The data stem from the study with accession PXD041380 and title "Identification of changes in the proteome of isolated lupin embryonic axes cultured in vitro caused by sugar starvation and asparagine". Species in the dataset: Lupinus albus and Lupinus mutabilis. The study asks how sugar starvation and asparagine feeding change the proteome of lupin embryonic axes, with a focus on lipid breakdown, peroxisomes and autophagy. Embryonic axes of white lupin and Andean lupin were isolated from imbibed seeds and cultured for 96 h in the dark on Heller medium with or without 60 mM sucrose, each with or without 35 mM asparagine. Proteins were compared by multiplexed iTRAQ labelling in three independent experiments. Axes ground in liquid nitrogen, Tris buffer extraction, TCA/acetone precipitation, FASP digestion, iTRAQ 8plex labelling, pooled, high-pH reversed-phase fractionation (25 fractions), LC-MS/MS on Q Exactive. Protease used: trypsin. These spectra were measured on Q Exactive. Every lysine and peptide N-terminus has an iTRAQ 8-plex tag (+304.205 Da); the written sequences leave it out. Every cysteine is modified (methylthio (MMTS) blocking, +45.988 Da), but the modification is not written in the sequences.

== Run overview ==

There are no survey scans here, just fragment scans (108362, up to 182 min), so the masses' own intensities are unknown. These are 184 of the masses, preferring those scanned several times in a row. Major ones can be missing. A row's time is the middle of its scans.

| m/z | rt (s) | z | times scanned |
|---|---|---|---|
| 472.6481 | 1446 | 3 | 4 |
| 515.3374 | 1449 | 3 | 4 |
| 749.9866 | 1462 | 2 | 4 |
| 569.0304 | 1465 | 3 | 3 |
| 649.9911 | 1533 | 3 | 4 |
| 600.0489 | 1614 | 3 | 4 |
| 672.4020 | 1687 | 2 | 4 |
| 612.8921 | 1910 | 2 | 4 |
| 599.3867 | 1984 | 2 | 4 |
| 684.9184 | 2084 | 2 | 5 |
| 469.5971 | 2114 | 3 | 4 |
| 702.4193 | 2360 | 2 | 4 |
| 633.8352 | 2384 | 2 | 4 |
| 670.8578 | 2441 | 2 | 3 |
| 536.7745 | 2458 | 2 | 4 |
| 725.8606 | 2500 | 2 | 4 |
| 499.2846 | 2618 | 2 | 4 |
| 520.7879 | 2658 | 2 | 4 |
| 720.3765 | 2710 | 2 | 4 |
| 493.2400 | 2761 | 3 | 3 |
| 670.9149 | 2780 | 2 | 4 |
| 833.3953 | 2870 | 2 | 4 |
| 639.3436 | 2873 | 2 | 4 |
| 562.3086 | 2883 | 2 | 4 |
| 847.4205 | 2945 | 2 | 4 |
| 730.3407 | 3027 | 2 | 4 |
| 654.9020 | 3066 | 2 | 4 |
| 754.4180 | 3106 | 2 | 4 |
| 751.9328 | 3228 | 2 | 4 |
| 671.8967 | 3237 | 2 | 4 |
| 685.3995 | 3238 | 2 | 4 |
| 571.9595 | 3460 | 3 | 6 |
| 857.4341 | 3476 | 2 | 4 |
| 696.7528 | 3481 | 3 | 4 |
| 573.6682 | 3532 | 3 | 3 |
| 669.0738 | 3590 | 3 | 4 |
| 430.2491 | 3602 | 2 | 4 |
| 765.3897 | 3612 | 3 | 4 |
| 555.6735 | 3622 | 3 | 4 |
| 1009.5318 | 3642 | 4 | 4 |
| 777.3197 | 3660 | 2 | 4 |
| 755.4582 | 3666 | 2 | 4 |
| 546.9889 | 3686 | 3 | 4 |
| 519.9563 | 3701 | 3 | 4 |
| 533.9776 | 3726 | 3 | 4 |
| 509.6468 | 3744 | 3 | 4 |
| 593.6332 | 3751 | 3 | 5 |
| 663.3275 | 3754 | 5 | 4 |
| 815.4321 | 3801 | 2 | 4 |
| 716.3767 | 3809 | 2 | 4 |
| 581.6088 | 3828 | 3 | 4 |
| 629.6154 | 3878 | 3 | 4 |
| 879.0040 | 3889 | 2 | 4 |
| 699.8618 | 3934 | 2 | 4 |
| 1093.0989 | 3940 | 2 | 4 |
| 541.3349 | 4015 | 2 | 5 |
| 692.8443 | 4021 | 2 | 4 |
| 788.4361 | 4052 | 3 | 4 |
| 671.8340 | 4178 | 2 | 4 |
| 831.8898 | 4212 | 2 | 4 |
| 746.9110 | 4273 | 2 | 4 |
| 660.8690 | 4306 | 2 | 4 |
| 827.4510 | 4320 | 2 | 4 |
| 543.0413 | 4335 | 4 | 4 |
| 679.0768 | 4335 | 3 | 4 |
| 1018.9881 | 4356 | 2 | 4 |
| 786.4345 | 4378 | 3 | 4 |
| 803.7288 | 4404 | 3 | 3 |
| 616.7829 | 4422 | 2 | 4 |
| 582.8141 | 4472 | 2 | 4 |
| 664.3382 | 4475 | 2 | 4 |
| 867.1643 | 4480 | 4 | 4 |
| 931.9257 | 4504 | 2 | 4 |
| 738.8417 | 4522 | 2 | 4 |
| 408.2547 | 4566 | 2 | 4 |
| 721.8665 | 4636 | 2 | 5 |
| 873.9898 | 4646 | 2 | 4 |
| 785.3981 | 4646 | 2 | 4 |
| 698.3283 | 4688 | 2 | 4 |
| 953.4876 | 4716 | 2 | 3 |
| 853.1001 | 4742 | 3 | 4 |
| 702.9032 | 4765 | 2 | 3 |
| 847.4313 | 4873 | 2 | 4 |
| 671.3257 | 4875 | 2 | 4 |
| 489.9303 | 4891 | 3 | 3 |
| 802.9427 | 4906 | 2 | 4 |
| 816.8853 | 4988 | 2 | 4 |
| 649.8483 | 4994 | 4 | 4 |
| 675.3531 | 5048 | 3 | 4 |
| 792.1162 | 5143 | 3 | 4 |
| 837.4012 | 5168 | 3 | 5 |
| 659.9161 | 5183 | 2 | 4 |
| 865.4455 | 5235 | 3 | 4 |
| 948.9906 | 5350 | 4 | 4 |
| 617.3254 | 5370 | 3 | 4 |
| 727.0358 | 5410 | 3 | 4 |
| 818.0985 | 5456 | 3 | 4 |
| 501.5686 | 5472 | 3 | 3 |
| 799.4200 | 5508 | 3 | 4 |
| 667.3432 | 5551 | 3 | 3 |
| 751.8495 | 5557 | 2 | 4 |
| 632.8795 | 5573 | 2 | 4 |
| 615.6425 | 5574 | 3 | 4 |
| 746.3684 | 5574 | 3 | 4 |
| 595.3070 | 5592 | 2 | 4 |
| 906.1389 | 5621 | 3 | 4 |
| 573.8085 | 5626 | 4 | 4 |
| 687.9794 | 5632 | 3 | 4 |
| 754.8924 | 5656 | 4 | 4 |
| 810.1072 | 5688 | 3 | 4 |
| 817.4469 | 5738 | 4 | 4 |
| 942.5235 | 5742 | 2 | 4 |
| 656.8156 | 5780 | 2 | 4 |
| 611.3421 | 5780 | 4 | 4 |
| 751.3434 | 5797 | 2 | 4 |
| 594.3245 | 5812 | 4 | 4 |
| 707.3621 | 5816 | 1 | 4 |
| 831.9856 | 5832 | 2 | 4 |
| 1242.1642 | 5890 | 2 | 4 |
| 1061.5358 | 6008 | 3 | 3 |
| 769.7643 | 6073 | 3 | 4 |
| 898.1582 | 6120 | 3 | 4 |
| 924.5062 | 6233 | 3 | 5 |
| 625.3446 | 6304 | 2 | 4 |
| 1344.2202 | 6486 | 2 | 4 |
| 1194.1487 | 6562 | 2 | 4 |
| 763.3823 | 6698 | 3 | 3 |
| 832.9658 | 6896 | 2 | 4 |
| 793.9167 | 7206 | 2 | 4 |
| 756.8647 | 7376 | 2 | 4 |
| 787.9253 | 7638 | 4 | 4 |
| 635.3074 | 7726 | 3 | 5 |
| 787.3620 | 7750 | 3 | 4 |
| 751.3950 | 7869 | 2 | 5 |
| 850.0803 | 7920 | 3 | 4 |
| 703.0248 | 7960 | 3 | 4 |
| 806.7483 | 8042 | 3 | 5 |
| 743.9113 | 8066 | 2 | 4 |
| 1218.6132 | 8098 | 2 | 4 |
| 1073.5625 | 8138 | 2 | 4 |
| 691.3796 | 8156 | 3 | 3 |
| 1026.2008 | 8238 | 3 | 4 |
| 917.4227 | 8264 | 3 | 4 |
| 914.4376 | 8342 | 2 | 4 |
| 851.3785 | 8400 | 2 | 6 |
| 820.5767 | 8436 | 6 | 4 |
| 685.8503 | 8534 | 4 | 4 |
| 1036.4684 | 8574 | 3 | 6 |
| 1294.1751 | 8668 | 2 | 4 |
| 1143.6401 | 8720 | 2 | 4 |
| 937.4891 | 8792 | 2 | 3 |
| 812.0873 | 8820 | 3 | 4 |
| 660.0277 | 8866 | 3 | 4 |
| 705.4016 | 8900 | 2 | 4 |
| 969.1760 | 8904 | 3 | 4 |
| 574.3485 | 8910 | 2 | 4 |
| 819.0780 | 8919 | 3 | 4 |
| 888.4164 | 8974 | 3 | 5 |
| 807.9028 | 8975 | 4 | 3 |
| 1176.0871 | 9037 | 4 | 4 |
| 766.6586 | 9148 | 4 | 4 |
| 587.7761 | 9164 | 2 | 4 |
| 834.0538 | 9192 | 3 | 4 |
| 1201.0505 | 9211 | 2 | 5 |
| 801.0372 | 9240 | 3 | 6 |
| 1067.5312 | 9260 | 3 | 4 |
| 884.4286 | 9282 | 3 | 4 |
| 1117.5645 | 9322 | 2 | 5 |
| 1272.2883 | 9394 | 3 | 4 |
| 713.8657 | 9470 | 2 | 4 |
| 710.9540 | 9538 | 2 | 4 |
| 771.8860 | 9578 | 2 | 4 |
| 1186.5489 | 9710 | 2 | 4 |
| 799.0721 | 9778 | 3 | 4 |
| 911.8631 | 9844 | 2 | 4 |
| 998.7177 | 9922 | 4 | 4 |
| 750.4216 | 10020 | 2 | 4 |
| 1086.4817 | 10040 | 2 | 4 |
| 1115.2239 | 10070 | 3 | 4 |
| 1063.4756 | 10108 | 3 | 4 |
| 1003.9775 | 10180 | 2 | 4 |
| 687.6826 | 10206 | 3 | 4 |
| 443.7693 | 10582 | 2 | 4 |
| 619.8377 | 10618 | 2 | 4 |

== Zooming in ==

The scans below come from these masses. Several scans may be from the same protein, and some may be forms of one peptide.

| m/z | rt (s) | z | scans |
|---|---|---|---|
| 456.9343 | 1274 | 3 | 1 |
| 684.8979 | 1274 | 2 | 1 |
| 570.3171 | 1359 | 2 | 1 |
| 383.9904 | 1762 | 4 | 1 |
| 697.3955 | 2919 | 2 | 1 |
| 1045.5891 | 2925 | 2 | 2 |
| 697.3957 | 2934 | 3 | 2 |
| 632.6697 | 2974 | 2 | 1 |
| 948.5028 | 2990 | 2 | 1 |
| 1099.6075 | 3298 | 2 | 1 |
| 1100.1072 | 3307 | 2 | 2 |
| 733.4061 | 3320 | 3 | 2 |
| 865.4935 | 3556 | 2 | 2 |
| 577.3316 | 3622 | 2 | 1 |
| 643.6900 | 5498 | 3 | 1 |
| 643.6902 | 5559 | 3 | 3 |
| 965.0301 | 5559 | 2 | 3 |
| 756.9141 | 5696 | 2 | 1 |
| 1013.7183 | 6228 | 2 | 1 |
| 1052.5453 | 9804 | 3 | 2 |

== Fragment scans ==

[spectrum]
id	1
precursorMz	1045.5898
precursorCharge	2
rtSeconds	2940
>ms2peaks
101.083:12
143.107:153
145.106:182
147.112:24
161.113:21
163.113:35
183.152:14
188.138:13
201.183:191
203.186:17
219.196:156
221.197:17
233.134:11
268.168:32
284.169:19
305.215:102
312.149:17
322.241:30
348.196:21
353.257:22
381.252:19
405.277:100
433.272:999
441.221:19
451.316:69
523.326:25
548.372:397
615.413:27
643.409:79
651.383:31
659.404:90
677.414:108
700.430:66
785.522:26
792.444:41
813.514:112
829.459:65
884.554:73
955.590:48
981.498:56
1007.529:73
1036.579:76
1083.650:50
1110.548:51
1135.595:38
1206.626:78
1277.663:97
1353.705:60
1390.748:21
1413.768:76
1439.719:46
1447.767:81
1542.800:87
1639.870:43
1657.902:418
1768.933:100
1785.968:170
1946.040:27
Interpreted peaks: 268.168 internal PLG, 305.215 tag ion, 381.252 internal PLGI, 405.277 a(1), 433.272 b(1), 451.316 y(1), 523.326 internal PLGIAA, 548.372 y(2), 615.413 a(3), 643.409 b(3), 659.404 y(3)-18, 677.414 y(3), 700.430 b(4), 785.522 a(5), 792.444 y(4), 813.514 b(5), 829.459 y(13)(2+), 884.554 b(6), 955.590 b(7), 1007.529 y(6), 1036.579 p-18(2+), 1083.650 b(8), 1135.595 y(7), 1206.626 y(8), 1277.663 y(9), 1390.748 y(10), 1413.768 b(11), 1447.767 y(11), 1542.800 b(12), 1639.870 b(13), 1657.902 y(13)
Best match: QPLGIAAQSQDEPK
Estimated probability: 0.99

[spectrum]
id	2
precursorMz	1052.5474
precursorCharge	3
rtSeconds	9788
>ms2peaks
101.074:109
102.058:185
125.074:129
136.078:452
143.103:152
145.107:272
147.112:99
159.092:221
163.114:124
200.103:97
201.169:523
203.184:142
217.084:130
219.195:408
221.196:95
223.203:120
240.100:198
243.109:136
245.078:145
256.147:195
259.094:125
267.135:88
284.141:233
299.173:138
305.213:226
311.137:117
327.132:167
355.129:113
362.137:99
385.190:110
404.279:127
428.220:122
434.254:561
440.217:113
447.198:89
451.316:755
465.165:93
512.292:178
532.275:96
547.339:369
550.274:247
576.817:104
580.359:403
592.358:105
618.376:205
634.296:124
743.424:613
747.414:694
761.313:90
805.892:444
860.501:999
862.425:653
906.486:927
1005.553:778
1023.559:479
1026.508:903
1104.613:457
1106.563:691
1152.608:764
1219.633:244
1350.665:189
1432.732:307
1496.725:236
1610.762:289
Interpreted peaks: 136.078 immonium Y, 200.103 internal QA, 243.109 internal QN, 305.213 tag ion, 327.132 internal YY, 434.254 b(1), 451.316 y(1), 547.339 b(2), 580.359 y(2), 618.376 b(3), 743.424 y(3), 747.414 b(4), 860.501 b(5), 906.486 y(4), 1005.553 y(5), 1023.559 b(6), 1104.613 y(6), 1152.608 b(7), 1350.665 b(9)-18, 1496.725 b(10), 1610.762 b(11)
Best match: EIAELYESEQNIEQAVVYYEK
Estimated probability: 0.99

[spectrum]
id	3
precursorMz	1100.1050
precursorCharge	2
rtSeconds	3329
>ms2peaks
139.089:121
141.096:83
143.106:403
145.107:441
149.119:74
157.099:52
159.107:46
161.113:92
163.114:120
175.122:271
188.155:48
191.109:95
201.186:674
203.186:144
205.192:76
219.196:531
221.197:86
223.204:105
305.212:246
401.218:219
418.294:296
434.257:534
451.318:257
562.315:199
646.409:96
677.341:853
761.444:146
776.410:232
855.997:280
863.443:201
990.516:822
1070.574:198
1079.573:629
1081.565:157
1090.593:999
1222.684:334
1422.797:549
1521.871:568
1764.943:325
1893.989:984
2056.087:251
Interpreted peaks: 175.122 y(1), 305.212 tag ion, 401.218 y(3), 434.257 b(1), 562.315 b(2), 677.341 b(3), 761.444 y(11)(2+), 776.410 b(4), 863.443 b(5), 1090.593 p-18(2+), 1222.684 y(8), 1422.797 y(10), 1521.871 y(11), 1764.943 y(13)
Best match: EQDVSLGANKFPER as its M+1 isotope
Estimated probability: 0.99

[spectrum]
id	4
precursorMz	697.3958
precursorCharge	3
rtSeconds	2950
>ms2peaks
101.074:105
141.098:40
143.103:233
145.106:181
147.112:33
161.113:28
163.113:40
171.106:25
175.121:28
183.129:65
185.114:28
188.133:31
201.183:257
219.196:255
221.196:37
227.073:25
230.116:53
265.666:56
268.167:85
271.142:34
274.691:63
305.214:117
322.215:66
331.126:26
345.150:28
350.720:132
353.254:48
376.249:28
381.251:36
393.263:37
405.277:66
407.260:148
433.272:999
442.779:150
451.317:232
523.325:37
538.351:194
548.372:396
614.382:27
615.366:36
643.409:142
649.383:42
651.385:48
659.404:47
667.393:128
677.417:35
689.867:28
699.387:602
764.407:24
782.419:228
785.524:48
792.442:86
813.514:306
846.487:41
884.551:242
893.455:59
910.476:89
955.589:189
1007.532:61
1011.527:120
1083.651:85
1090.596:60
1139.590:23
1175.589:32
Same neutral mass as scan 1, at another charge and at about the same time. The peaks in common include scan 1's b(6), b(7), b(8), y(1), y(2), y(3), y(4) and y(6).
Interpreted peaks: 268.167 internal PLG, 271.142 internal AAQ, 274.691 y(2)(2+), 305.214 tag ion, 331.126 internal SQD, 381.251 internal PLGI, 405.277 a(1), 433.272 b(1), 451.317 y(1), 523.325 internal PLGIAA, 548.372 y(2), 643.409 b(3), 659.404 y(3)-18, 677.417 y(3), 785.524 a(5), 792.442 y(4), 813.514 b(5), 884.551 b(6), 955.589 b(7), 1007.532 y(6), 1083.651 b(8)
Best match: QPLGIAAQSQDEPK
Estimated probability: 0.99

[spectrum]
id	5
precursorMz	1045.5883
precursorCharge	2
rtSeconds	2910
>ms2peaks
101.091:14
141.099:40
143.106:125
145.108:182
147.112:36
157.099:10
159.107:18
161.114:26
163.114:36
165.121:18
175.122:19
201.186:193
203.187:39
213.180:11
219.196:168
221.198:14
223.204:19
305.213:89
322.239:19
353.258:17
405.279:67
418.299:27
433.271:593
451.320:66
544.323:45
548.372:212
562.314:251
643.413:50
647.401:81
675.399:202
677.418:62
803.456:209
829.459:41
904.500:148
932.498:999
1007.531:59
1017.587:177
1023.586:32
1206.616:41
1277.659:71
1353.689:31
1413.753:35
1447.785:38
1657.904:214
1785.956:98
The same precursor as scan 1. Shared peaks include scan 1's y(2), y(3), y(6), y(8), y(9), y(11), y(13) and y(13)(2+).
Interpreted peaks: 305.213 tag ion, 405.279 a(1), 433.271 b(1), 451.320 y(1), 548.372 y(2), 643.413 b(3), 677.418 y(3), 829.459 y(13)(2+), 1007.531 y(6), 1206.616 y(8), 1277.659 y(9), 1413.753 b(11), 1447.785 y(11), 1657.904 y(13)
Best match: QPLGIAAQSQDEPK
Estimated probability: 0.99

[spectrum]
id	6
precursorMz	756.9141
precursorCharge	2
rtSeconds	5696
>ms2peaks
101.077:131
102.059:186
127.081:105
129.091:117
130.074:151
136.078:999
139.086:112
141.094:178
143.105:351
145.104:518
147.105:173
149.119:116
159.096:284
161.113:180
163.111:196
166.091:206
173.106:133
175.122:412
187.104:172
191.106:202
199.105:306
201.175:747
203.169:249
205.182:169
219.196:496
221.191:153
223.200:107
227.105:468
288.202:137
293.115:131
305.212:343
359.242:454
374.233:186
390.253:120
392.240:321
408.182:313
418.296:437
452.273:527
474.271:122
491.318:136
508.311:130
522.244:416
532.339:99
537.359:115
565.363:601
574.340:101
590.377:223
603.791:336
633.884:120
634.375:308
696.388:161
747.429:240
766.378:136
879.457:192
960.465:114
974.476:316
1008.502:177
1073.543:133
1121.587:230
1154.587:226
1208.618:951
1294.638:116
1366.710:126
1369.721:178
Interpreted peaks: 136.078 immonium Y, 175.122 y(1), 305.212 tag ion, 359.242 y(3), 392.240 b(1), 474.271 y(4), 634.375 b(3), 766.378 y(6), 879.457 y(7), 1008.502 y(8), 1121.587 y(9), 1154.587 b(7)
Best match: SIEIYEDIAR
Estimated probability: 0.99

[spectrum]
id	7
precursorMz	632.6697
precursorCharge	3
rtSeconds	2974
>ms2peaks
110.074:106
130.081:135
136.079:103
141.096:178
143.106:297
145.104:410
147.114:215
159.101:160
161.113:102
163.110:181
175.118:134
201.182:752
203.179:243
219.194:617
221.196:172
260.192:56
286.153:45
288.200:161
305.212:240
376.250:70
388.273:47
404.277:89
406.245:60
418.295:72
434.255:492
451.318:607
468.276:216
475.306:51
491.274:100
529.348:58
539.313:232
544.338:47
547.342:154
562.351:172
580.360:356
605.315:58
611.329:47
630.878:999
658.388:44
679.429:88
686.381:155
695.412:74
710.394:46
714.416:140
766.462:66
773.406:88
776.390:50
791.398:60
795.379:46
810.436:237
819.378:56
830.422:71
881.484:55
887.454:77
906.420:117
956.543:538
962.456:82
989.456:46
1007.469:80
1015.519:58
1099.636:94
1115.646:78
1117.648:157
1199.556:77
Interpreted peaks: 305.212 tag ion, 451.318 y(1), 468.276 b(1), 539.313 b(2), 562.351 y(2)-18, 580.360 y(2), 658.388 a(3), 679.429 y(3), 686.381 b(3), 766.462 y(4), 773.406 b(4), 881.484 y(5), 887.454 b(6), 1015.519 b(7), 1199.556 b(9)-18
Best match: YAFSGGQDSVEK
Estimated probability: 0.99

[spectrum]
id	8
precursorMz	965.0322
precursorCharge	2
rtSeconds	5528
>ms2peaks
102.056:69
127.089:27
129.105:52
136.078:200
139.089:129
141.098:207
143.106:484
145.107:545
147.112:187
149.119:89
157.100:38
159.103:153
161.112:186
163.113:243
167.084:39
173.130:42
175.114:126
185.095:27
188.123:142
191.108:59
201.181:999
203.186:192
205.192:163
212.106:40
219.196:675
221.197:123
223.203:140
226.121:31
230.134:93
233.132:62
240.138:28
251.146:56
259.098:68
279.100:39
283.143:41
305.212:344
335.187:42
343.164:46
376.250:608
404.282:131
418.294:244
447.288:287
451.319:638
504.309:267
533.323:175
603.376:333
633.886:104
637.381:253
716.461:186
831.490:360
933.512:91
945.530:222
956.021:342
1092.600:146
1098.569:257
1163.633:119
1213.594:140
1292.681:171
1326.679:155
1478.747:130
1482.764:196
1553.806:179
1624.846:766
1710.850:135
Interpreted peaks: 102.056 immonium E, 305.212 tag ion, 343.164 internal LDN, 376.250 b(1), 447.288 b(2), 451.319 y(1), 504.309 b(3), 603.376 b(4), 637.381 y(3), 716.461 b(5), 831.490 b(6), 945.530 b(7), 956.021 p-18(2+), 1092.600 b(8), 1098.569 y(7), 1163.633 b(9), 1213.594 y(8), 1292.681 b(10), 1326.679 y(9), 1478.747 b(12), 1482.764 y(11), 1553.806 y(12)
Best match: AAGVLDNFAEGEK
Estimated probability: 0.99

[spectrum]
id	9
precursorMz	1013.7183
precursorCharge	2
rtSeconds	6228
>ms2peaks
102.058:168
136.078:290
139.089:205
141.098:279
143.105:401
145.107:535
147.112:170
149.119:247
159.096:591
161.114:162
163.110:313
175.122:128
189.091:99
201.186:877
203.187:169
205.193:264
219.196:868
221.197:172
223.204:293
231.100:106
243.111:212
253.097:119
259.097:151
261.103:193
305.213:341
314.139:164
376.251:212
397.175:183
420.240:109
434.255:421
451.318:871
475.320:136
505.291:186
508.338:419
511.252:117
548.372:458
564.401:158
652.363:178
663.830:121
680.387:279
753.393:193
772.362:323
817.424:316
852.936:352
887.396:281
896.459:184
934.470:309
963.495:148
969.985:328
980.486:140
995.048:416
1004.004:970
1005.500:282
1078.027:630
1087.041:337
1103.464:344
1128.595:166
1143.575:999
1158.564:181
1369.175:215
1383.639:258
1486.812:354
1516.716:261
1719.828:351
Interpreted peaks: -
Best match: unknown
Several fragments fit a peptide of similar m/z: EAFTLFDTDGDGK, charge 2, m/z 1012.52; its peaks: 451.318 y(1), 505.291 b(2), 508.338 y(2), 652.363 b(3), 680.387 y(4), 896.459 y(6), 1128.595 b(7), 1158.564 y(8), 1516.716 b(11)

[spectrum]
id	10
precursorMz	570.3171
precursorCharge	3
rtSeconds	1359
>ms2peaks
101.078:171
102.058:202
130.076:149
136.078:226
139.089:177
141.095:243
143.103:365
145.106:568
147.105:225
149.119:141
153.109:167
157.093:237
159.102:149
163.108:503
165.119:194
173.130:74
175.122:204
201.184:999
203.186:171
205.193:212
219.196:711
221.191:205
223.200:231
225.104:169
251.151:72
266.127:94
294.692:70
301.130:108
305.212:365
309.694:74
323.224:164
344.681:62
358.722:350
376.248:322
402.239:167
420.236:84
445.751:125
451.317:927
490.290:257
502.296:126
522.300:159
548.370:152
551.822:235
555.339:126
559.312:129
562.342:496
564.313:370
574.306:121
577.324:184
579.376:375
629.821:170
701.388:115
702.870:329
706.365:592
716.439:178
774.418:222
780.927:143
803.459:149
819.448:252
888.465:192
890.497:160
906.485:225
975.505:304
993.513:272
Interpreted peaks: 305.212 tag ion, 358.722 y(3)(2+), 376.248 b(1), 402.239 y(4)(2+), 445.751 y(5)(2+), 451.317 y(1), 490.290 b(2), 502.296 y(6)(2+), 559.312 b(3)-18, 562.342 y(2)-17, 564.313 p-18(3+), 577.324 b(3), 579.376 y(2), 629.821 b(9)(2+), 706.365 b(4), 716.439 y(3), 803.459 y(4), 819.448 b(5), 888.465 b(6)-18, 890.497 y(5), 906.485 b(6), 975.505 b(7)-18, 993.513 b(7)
Best match: ANSELSSHQK
Estimated probability: 0.99

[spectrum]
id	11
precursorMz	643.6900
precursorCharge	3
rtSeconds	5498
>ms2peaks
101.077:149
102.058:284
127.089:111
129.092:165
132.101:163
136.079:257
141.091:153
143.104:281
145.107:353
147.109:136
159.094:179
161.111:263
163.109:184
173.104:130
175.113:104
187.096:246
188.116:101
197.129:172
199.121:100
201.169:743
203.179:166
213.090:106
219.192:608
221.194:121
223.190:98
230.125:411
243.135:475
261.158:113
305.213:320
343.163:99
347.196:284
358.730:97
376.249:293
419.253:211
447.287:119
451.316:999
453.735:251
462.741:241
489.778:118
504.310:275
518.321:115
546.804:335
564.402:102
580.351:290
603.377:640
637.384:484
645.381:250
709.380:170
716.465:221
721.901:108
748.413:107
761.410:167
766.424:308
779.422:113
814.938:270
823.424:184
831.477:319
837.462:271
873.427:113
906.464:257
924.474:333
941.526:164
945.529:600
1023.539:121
Same neutral mass as scan 8, at another charge. Recurring here: that scan's b(2), b(3), b(4), b(5), b(6), b(7), y(1) and y(3).
Interpreted peaks: 305.213 tag ion, 343.163 internal LDN, 376.249 b(1), 447.287 b(2), 451.316 y(1), 504.310 b(3), 580.351 y(2), 603.377 b(4), 637.384 y(3), 716.465 b(5), 748.413 y(4)-18, 766.424 y(4), 831.477 b(6), 837.462 y(5), 945.529 b(7)
Best match: AAGVLDNFAEGEK
Estimated probability: 0.99

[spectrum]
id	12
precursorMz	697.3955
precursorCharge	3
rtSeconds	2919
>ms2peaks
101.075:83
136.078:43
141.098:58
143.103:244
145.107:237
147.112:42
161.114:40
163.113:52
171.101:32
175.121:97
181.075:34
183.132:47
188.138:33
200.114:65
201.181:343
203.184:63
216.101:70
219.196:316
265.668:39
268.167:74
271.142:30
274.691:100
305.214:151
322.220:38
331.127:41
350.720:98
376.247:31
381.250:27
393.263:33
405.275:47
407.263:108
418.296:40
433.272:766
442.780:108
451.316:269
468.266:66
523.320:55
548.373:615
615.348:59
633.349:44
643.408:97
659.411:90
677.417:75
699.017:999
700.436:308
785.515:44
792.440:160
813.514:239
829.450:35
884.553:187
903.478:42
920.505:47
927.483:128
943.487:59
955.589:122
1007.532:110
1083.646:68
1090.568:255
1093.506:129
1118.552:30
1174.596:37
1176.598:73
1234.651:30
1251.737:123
Same neutral mass as scan 1, at another charge and at about the same time. Shared peaks include scan 1's b(7), b(8), y(1), y(2), y(3), y(4), y(6) and y(13)(2+).
Interpreted peaks: 268.167 internal PLG, 271.142 internal AAQ, 274.691 y(2)(2+), 305.214 tag ion, 331.127 internal SQD, 381.250 internal PLGI, 405.275 a(1), 433.272 b(1), 451.316 y(1), 548.373 y(2), 643.408 b(3), 659.411 y(3)-18, 677.417 y(3), 700.436 b(4), 785.515 a(5), 792.440 y(4), 813.514 b(5), 829.450 y(13)(2+), 884.553 b(6), 903.478 y(5)-17, 920.505 y(5), 955.589 b(7), 1007.532 y(6), 1083.646 b(8), 1118.552 y(7)-17
Best match: QPLGIAAQSQDEPK
Estimated probability: 0.99

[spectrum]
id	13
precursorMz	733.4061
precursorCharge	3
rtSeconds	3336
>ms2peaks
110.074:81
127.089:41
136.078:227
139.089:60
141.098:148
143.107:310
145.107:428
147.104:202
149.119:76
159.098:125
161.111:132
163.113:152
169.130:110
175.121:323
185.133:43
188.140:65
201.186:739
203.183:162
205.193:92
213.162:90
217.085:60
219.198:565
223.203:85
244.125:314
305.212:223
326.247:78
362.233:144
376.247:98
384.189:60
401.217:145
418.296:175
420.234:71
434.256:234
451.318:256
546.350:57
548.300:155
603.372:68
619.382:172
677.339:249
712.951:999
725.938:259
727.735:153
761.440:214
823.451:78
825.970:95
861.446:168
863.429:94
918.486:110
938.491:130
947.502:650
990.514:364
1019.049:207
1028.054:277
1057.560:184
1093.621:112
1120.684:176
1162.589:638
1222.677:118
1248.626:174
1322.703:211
Interpreted peaks: 175.121 y(1), 305.212 tag ion, 384.189 y(3)-17, 401.217 y(3), 434.256 b(1), 677.339 b(3), 727.735 p-17(3+), 761.440 y(11)(2+), 825.970 b(10)(2+), 863.429 b(5), 1222.677 y(8)
Best match: EQDVSLGANKFPER
Estimated probability: 0.90

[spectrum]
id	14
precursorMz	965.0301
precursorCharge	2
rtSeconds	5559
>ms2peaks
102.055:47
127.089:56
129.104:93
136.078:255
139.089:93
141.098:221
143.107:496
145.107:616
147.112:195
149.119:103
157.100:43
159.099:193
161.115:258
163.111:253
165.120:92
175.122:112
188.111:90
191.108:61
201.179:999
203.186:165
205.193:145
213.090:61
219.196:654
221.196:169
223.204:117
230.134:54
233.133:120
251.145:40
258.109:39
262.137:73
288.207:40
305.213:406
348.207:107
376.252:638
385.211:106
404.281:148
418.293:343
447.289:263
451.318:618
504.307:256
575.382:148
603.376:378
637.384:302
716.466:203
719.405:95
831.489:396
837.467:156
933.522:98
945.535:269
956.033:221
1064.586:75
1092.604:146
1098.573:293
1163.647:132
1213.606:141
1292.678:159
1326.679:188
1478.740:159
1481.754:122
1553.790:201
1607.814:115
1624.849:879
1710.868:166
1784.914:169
The same neutral mass as scan 11, in a different charge state. Shared peaks include that scan's b(3), b(4), b(5), b(6), b(7), y(1), y(3) and y(5).
Interpreted peaks: 102.055 immonium E, 258.109 internal AEG, 305.213 tag ion, 376.252 b(1), 385.211 internal GVLD, 447.289 b(2), 451.318 y(1), 504.307 b(3), 575.382 a(4), 603.376 b(4), 637.384 y(3), 716.466 b(5), 831.489 b(6), 837.467 y(5), 945.535 b(7), 956.033 p-18(2+), 1092.604 b(8), 1098.573 y(7), 1163.647 b(9), 1213.606 y(8), 1292.678 b(10), 1326.679 y(9), 1478.740 b(12), 1553.790 y(12)
Best match: AAGVLDNFAEGEK
Estimated probability: 0.99

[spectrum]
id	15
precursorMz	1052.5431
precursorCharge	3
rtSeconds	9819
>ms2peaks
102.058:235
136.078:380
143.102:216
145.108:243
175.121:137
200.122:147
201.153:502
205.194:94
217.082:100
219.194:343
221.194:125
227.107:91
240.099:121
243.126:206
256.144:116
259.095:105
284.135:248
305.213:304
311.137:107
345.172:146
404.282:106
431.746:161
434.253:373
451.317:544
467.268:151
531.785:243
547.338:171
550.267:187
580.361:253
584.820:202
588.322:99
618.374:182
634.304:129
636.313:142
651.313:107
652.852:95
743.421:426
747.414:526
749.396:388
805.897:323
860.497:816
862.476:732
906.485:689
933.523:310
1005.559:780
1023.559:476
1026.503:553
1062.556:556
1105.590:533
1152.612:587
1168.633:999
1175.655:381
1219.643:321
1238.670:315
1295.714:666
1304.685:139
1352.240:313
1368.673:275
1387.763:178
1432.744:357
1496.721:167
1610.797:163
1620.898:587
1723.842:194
The same precursor as scan 2. Recurring here: that scan's b(7), b(10), b(11), y(1), y(2), y(3), y(4) and y(5).
Interpreted peaks: 136.078 immonium Y, 305.213 tag ion, 434.253 b(1), 451.317 y(1), 547.338 b(2), 580.361 y(2), 618.374 b(3), 743.421 y(3), 747.414 b(4), 860.497 b(5), 906.485 y(4), 1005.559 y(5), 1023.559 b(6), 1152.612 b(7), 1175.655 y(7), 1368.673 b(9), 1432.744 y(9), 1496.721 b(10), 1610.797 b(11), 1723.842 b(12)
Best match: EIAELYESEQNIEQAVVYYEK
Estimated probability: 0.99

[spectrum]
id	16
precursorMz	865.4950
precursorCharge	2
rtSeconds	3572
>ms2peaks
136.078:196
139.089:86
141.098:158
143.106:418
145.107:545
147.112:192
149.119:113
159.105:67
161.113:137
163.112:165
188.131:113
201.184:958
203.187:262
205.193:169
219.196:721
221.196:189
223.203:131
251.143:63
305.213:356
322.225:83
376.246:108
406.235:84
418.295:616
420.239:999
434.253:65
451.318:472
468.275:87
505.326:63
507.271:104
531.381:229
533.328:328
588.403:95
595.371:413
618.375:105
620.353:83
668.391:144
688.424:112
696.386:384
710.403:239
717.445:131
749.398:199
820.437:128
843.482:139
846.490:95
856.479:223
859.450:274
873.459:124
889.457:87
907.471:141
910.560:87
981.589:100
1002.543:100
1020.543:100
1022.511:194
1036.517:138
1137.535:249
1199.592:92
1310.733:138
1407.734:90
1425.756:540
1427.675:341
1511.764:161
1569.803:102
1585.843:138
Interpreted peaks: 305.213 tag ion, 420.239 b(1), 451.318 y(1), 505.326 y(2)-17, 507.271 b(2), 620.353 b(3), 749.398 b(4), 820.437 b(5), 856.479 p-18(2+), 889.457 b(6)-18, 907.471 b(6), 910.560 y(6), 981.589 y(7), 1002.543 b(7)-18, 1020.543 b(7), 1310.733 y(10)
Best match: DSLEASISTAK
Estimated probability: 0.99

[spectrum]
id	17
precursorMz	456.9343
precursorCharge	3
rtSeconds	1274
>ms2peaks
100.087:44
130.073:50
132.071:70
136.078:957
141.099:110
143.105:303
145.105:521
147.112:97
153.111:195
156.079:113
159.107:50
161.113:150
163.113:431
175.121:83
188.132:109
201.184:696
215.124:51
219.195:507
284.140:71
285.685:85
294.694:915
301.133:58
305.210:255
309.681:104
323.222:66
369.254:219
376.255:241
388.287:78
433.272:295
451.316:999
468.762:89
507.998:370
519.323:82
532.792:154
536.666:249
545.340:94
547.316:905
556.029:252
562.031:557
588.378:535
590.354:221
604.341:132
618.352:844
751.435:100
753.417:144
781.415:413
Interpreted peaks: 136.078 immonium Y, 294.694 y(2)(2+), 305.210 tag ion, 376.255 b(1), 433.272 b(2), 451.316 y(1), 468.762 y(5)(2+), 519.323 a(3), 547.316 b(3), 588.378 y(2), 590.354 a(4), 618.352 b(4), 751.435 y(3), 753.417 a(5), 781.415 b(5)
Best match: AGNAYHK
Estimated probability: 0.99

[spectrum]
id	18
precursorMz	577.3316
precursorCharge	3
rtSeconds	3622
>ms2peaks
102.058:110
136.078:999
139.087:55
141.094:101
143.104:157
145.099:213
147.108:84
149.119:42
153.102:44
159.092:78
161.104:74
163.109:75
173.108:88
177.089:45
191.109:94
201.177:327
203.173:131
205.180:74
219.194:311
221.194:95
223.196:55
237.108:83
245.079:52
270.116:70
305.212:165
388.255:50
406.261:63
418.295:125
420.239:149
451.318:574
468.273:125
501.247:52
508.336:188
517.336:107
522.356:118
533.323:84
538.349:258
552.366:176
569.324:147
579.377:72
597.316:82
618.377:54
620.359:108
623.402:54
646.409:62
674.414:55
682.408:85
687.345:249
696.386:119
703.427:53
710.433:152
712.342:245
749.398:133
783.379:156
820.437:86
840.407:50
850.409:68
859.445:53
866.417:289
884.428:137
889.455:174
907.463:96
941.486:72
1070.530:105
The same neutral mass as scan 16, in a different charge state. Recurring here: scan 16's b(1), b(3), b(4), b(5), b(6) and y(1).
Interpreted peaks: 305.212 tag ion, 420.239 b(1), 451.318 y(1), 522.356 y(2), 620.359 b(3), 623.402 y(3), 710.433 y(4), 749.398 b(4), 820.437 b(5), 889.455 b(6)-18, 907.463 b(6)
Best match: DSLEASISTAK
Estimated probability: 0.99

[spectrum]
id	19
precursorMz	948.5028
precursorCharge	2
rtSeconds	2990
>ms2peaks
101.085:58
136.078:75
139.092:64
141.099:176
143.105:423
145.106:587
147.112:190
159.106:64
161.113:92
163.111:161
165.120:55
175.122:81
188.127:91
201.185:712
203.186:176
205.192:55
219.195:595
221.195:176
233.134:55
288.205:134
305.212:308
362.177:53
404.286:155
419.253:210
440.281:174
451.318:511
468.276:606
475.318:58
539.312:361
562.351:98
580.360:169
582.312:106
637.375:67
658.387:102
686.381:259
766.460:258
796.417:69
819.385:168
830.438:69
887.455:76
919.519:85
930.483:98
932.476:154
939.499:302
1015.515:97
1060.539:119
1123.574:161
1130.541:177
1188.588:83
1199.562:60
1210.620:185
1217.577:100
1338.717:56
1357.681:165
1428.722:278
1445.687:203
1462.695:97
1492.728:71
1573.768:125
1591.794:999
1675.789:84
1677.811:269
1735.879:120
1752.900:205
Same neutral mass as scan 7, in a different charge state and at about the same time. Shared peaks include scan 7's b(1), b(2), b(3), b(6), b(7), y(1), y(2) and y(4).
Interpreted peaks: 136.078 immonium Y, 305.212 tag ion, 440.281 a(1), 451.318 y(1), 468.276 b(1), 539.312 b(2), 562.351 y(2)-18, 580.360 y(2), 658.387 a(3), 686.381 b(3), 766.460 y(4), 830.438 b(5), 887.455 b(6), 939.499 p-18(2+), 1015.515 b(7), 1130.541 b(8), 1199.562 b(9)-18, 1210.620 y(9), 1217.577 b(9), 1357.681 y(10), 1428.722 y(11), 1445.687 b(11)
Best match: YAFSGGQDSVEK
Estimated probability: 0.99

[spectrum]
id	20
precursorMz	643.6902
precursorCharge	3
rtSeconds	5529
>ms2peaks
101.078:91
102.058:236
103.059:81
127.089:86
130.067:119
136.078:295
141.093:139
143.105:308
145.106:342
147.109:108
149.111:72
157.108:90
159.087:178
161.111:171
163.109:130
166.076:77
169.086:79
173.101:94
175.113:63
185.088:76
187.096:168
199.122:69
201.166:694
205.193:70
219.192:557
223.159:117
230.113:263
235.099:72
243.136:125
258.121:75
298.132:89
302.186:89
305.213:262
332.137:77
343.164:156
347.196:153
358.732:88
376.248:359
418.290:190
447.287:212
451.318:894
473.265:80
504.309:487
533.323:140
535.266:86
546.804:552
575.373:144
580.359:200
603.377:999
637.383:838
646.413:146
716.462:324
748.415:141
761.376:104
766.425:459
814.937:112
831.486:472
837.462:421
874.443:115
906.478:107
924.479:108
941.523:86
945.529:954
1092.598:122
Same precursor as scan 11. The peaks in common include scan 11's b(5), b(6), b(7), y(1), y(2), y(3), y(4) and y(5).
Interpreted peaks: 305.213 tag ion, 343.164 internal LDN, 376.248 b(1), 447.287 b(2), 451.318 y(1), 504.309 b(3), 580.359 y(2), 603.377 b(4), 637.383 y(3), 716.462 b(5), 748.415 y(4)-18, 766.425 y(4), 831.486 b(6), 837.462 y(5), 945.529 b(7), 1092.598 b(8)
Best match: AAGVLDNFAEGEK
Estimated probability: 0.99

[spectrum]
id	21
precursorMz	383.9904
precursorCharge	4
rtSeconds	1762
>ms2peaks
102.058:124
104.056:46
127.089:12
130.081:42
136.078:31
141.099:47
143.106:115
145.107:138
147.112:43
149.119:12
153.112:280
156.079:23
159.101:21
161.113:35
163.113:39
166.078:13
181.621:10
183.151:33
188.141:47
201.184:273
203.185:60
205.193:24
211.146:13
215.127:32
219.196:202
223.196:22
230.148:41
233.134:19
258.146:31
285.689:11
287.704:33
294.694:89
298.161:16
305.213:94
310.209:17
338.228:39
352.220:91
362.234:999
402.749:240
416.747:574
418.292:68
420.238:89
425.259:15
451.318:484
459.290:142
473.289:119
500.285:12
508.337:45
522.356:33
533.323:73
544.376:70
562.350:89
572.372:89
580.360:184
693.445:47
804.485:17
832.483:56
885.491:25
Interpreted peaks: -
Best match: unknown

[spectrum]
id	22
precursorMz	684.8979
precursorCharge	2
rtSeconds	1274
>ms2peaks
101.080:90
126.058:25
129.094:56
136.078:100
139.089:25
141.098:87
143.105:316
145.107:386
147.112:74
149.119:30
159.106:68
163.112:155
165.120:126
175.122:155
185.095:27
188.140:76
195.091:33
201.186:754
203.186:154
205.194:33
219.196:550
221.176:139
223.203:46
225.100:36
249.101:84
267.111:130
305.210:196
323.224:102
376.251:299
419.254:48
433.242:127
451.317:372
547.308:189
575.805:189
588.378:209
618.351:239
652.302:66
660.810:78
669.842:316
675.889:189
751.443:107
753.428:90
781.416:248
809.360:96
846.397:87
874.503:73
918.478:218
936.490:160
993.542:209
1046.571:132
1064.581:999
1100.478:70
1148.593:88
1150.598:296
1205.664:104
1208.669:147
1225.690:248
Same neutral mass as scan 17, in a different charge state and at about the same time. Shared peaks include that scan's b(1), b(4), b(5), y(1), y(2) and y(3).
Interpreted peaks: 136.078 immonium Y, 305.210 tag ion, 376.251 b(1), 451.317 y(1), 588.378 y(2), 618.351 b(4), 675.889 p-18(2+), 751.443 y(3), 781.416 b(5), 918.478 b(6), 993.542 y(6)
Best match: AGNAYHK
Estimated probability: 0.99

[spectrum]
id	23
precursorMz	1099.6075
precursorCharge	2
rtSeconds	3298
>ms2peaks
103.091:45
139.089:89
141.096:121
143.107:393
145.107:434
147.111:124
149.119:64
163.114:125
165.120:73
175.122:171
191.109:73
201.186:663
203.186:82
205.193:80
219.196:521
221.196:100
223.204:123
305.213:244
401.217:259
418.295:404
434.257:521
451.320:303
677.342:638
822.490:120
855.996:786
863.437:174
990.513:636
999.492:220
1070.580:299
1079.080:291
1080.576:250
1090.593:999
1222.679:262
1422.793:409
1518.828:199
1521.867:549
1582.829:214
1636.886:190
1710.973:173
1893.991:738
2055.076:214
The same neutral mass as scan 13, at another charge. Shared peaks include scan 13's b(1), b(3), b(5), y(1), y(3) and y(8).
Interpreted peaks: 175.122 y(1), 305.213 tag ion, 401.217 y(3), 434.257 b(1), 677.342 b(3), 863.437 b(5), 1090.593 p-18(2+), 1222.679 y(8), 1422.793 y(10), 1521.867 y(11), 1636.886 y(12)
Best match: EQDVSLGANKFPER
Estimated probability: 0.99

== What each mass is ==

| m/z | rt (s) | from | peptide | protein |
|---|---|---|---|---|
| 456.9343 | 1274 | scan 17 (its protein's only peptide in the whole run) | AGNAYHK | Putative ribosomal protein L2 (A0A6A4PYL9) (rests on one peptide) |
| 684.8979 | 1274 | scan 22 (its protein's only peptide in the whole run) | AGNAYHK | Putative ribosomal protein L2 (A0A6A4PYL9) (rests on one peptide) |
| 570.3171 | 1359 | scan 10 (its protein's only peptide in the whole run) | ANSELSSHQK | Proteasome subunit alpha type (A0A6A4NC74) (rests on one peptide) |
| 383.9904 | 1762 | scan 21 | no label | - |
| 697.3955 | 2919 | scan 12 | QPLGIAAQSQDEPK | Putative major intrinsic protein (A0A6A5LXP2) |
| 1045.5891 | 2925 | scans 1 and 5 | QPLGIAAQSQDEPK | Putative major intrinsic protein (A0A6A5LXP2) |
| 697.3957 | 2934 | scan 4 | QPLGIAAQSQDEPK | Putative major intrinsic protein (A0A6A5LXP2) |
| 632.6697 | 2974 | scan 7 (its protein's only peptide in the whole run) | YAFSGGQDSVEK | Tryptophan--tRNA ligase, cytoplasmic (A0A6A4NR07) (rests on one peptide) |
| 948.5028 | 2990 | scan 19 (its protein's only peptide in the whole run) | YAFSGGQDSVEK | Tryptophan--tRNA ligase, cytoplasmic (A0A6A4NR07) (rests on one peptide) |
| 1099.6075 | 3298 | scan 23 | EQDVSLGANKFPER | Putative major intrinsic protein (A0A6A5LXP2) |
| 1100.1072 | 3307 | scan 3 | EQDVSLGANKFPER as its M+1 isotope | Putative major intrinsic protein (A0A6A5LXP2) |
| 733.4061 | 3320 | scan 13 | EQDVSLGANKFPER | Putative major intrinsic protein (A0A6A5LXP2) |
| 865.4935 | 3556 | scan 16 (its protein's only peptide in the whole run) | DSLEASISTAK | C-CAP/cofactor C-like domain-containing protein (A0AAV1XB37) (rests on one peptide) |
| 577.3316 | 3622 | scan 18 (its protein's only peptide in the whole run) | DSLEASISTAK | C-CAP/cofactor C-like domain-containing protein (A0AAV1XB37) (rests on one peptide) |
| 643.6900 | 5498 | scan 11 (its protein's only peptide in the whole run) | AAGVLDNFAEGEK | Putative NADH-ubiquinone reductase complex 1 MLRQ subunit (A0A6A4PSG5) (rests on one peptide) |
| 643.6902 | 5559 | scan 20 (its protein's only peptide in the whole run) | AAGVLDNFAEGEK | Putative NADH-ubiquinone reductase complex 1 MLRQ subunit (A0A6A4PSG5) (rests on one peptide) |
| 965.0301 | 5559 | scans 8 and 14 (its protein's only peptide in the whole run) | AAGVLDNFAEGEK | Putative NADH-ubiquinone reductase complex 1 MLRQ subunit (A0A6A4PSG5) (rests on one peptide) |
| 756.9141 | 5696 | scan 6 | SIEIYEDIAR | Alpha-soluble NSF attachment protein (A0AAV1X3J9) |
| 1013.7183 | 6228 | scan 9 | no label | - |
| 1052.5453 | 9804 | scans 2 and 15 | EIAELYESEQNIEQAVVYYEK | Alpha-soluble NSF attachment protein (A0AAV1X3J9) |

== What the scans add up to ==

- Scans 1, 3, 4, 5, 12, 13 and 23: 2 peptides of Putative major intrinsic protein (Lalb_Chr17g0346641, A0A6A5LXP2, Lupinus albus). These scans cover residues 5-32 of its 289 residues.
- Scans 2, 6 and 15: 2 peptides of Alpha-soluble NSF attachment protein (LLUT_LOCUS16841, A0AAV1X3J9, Lupinus luteus). These scans cover residues 117-137 and 171-180 of its 289 residues.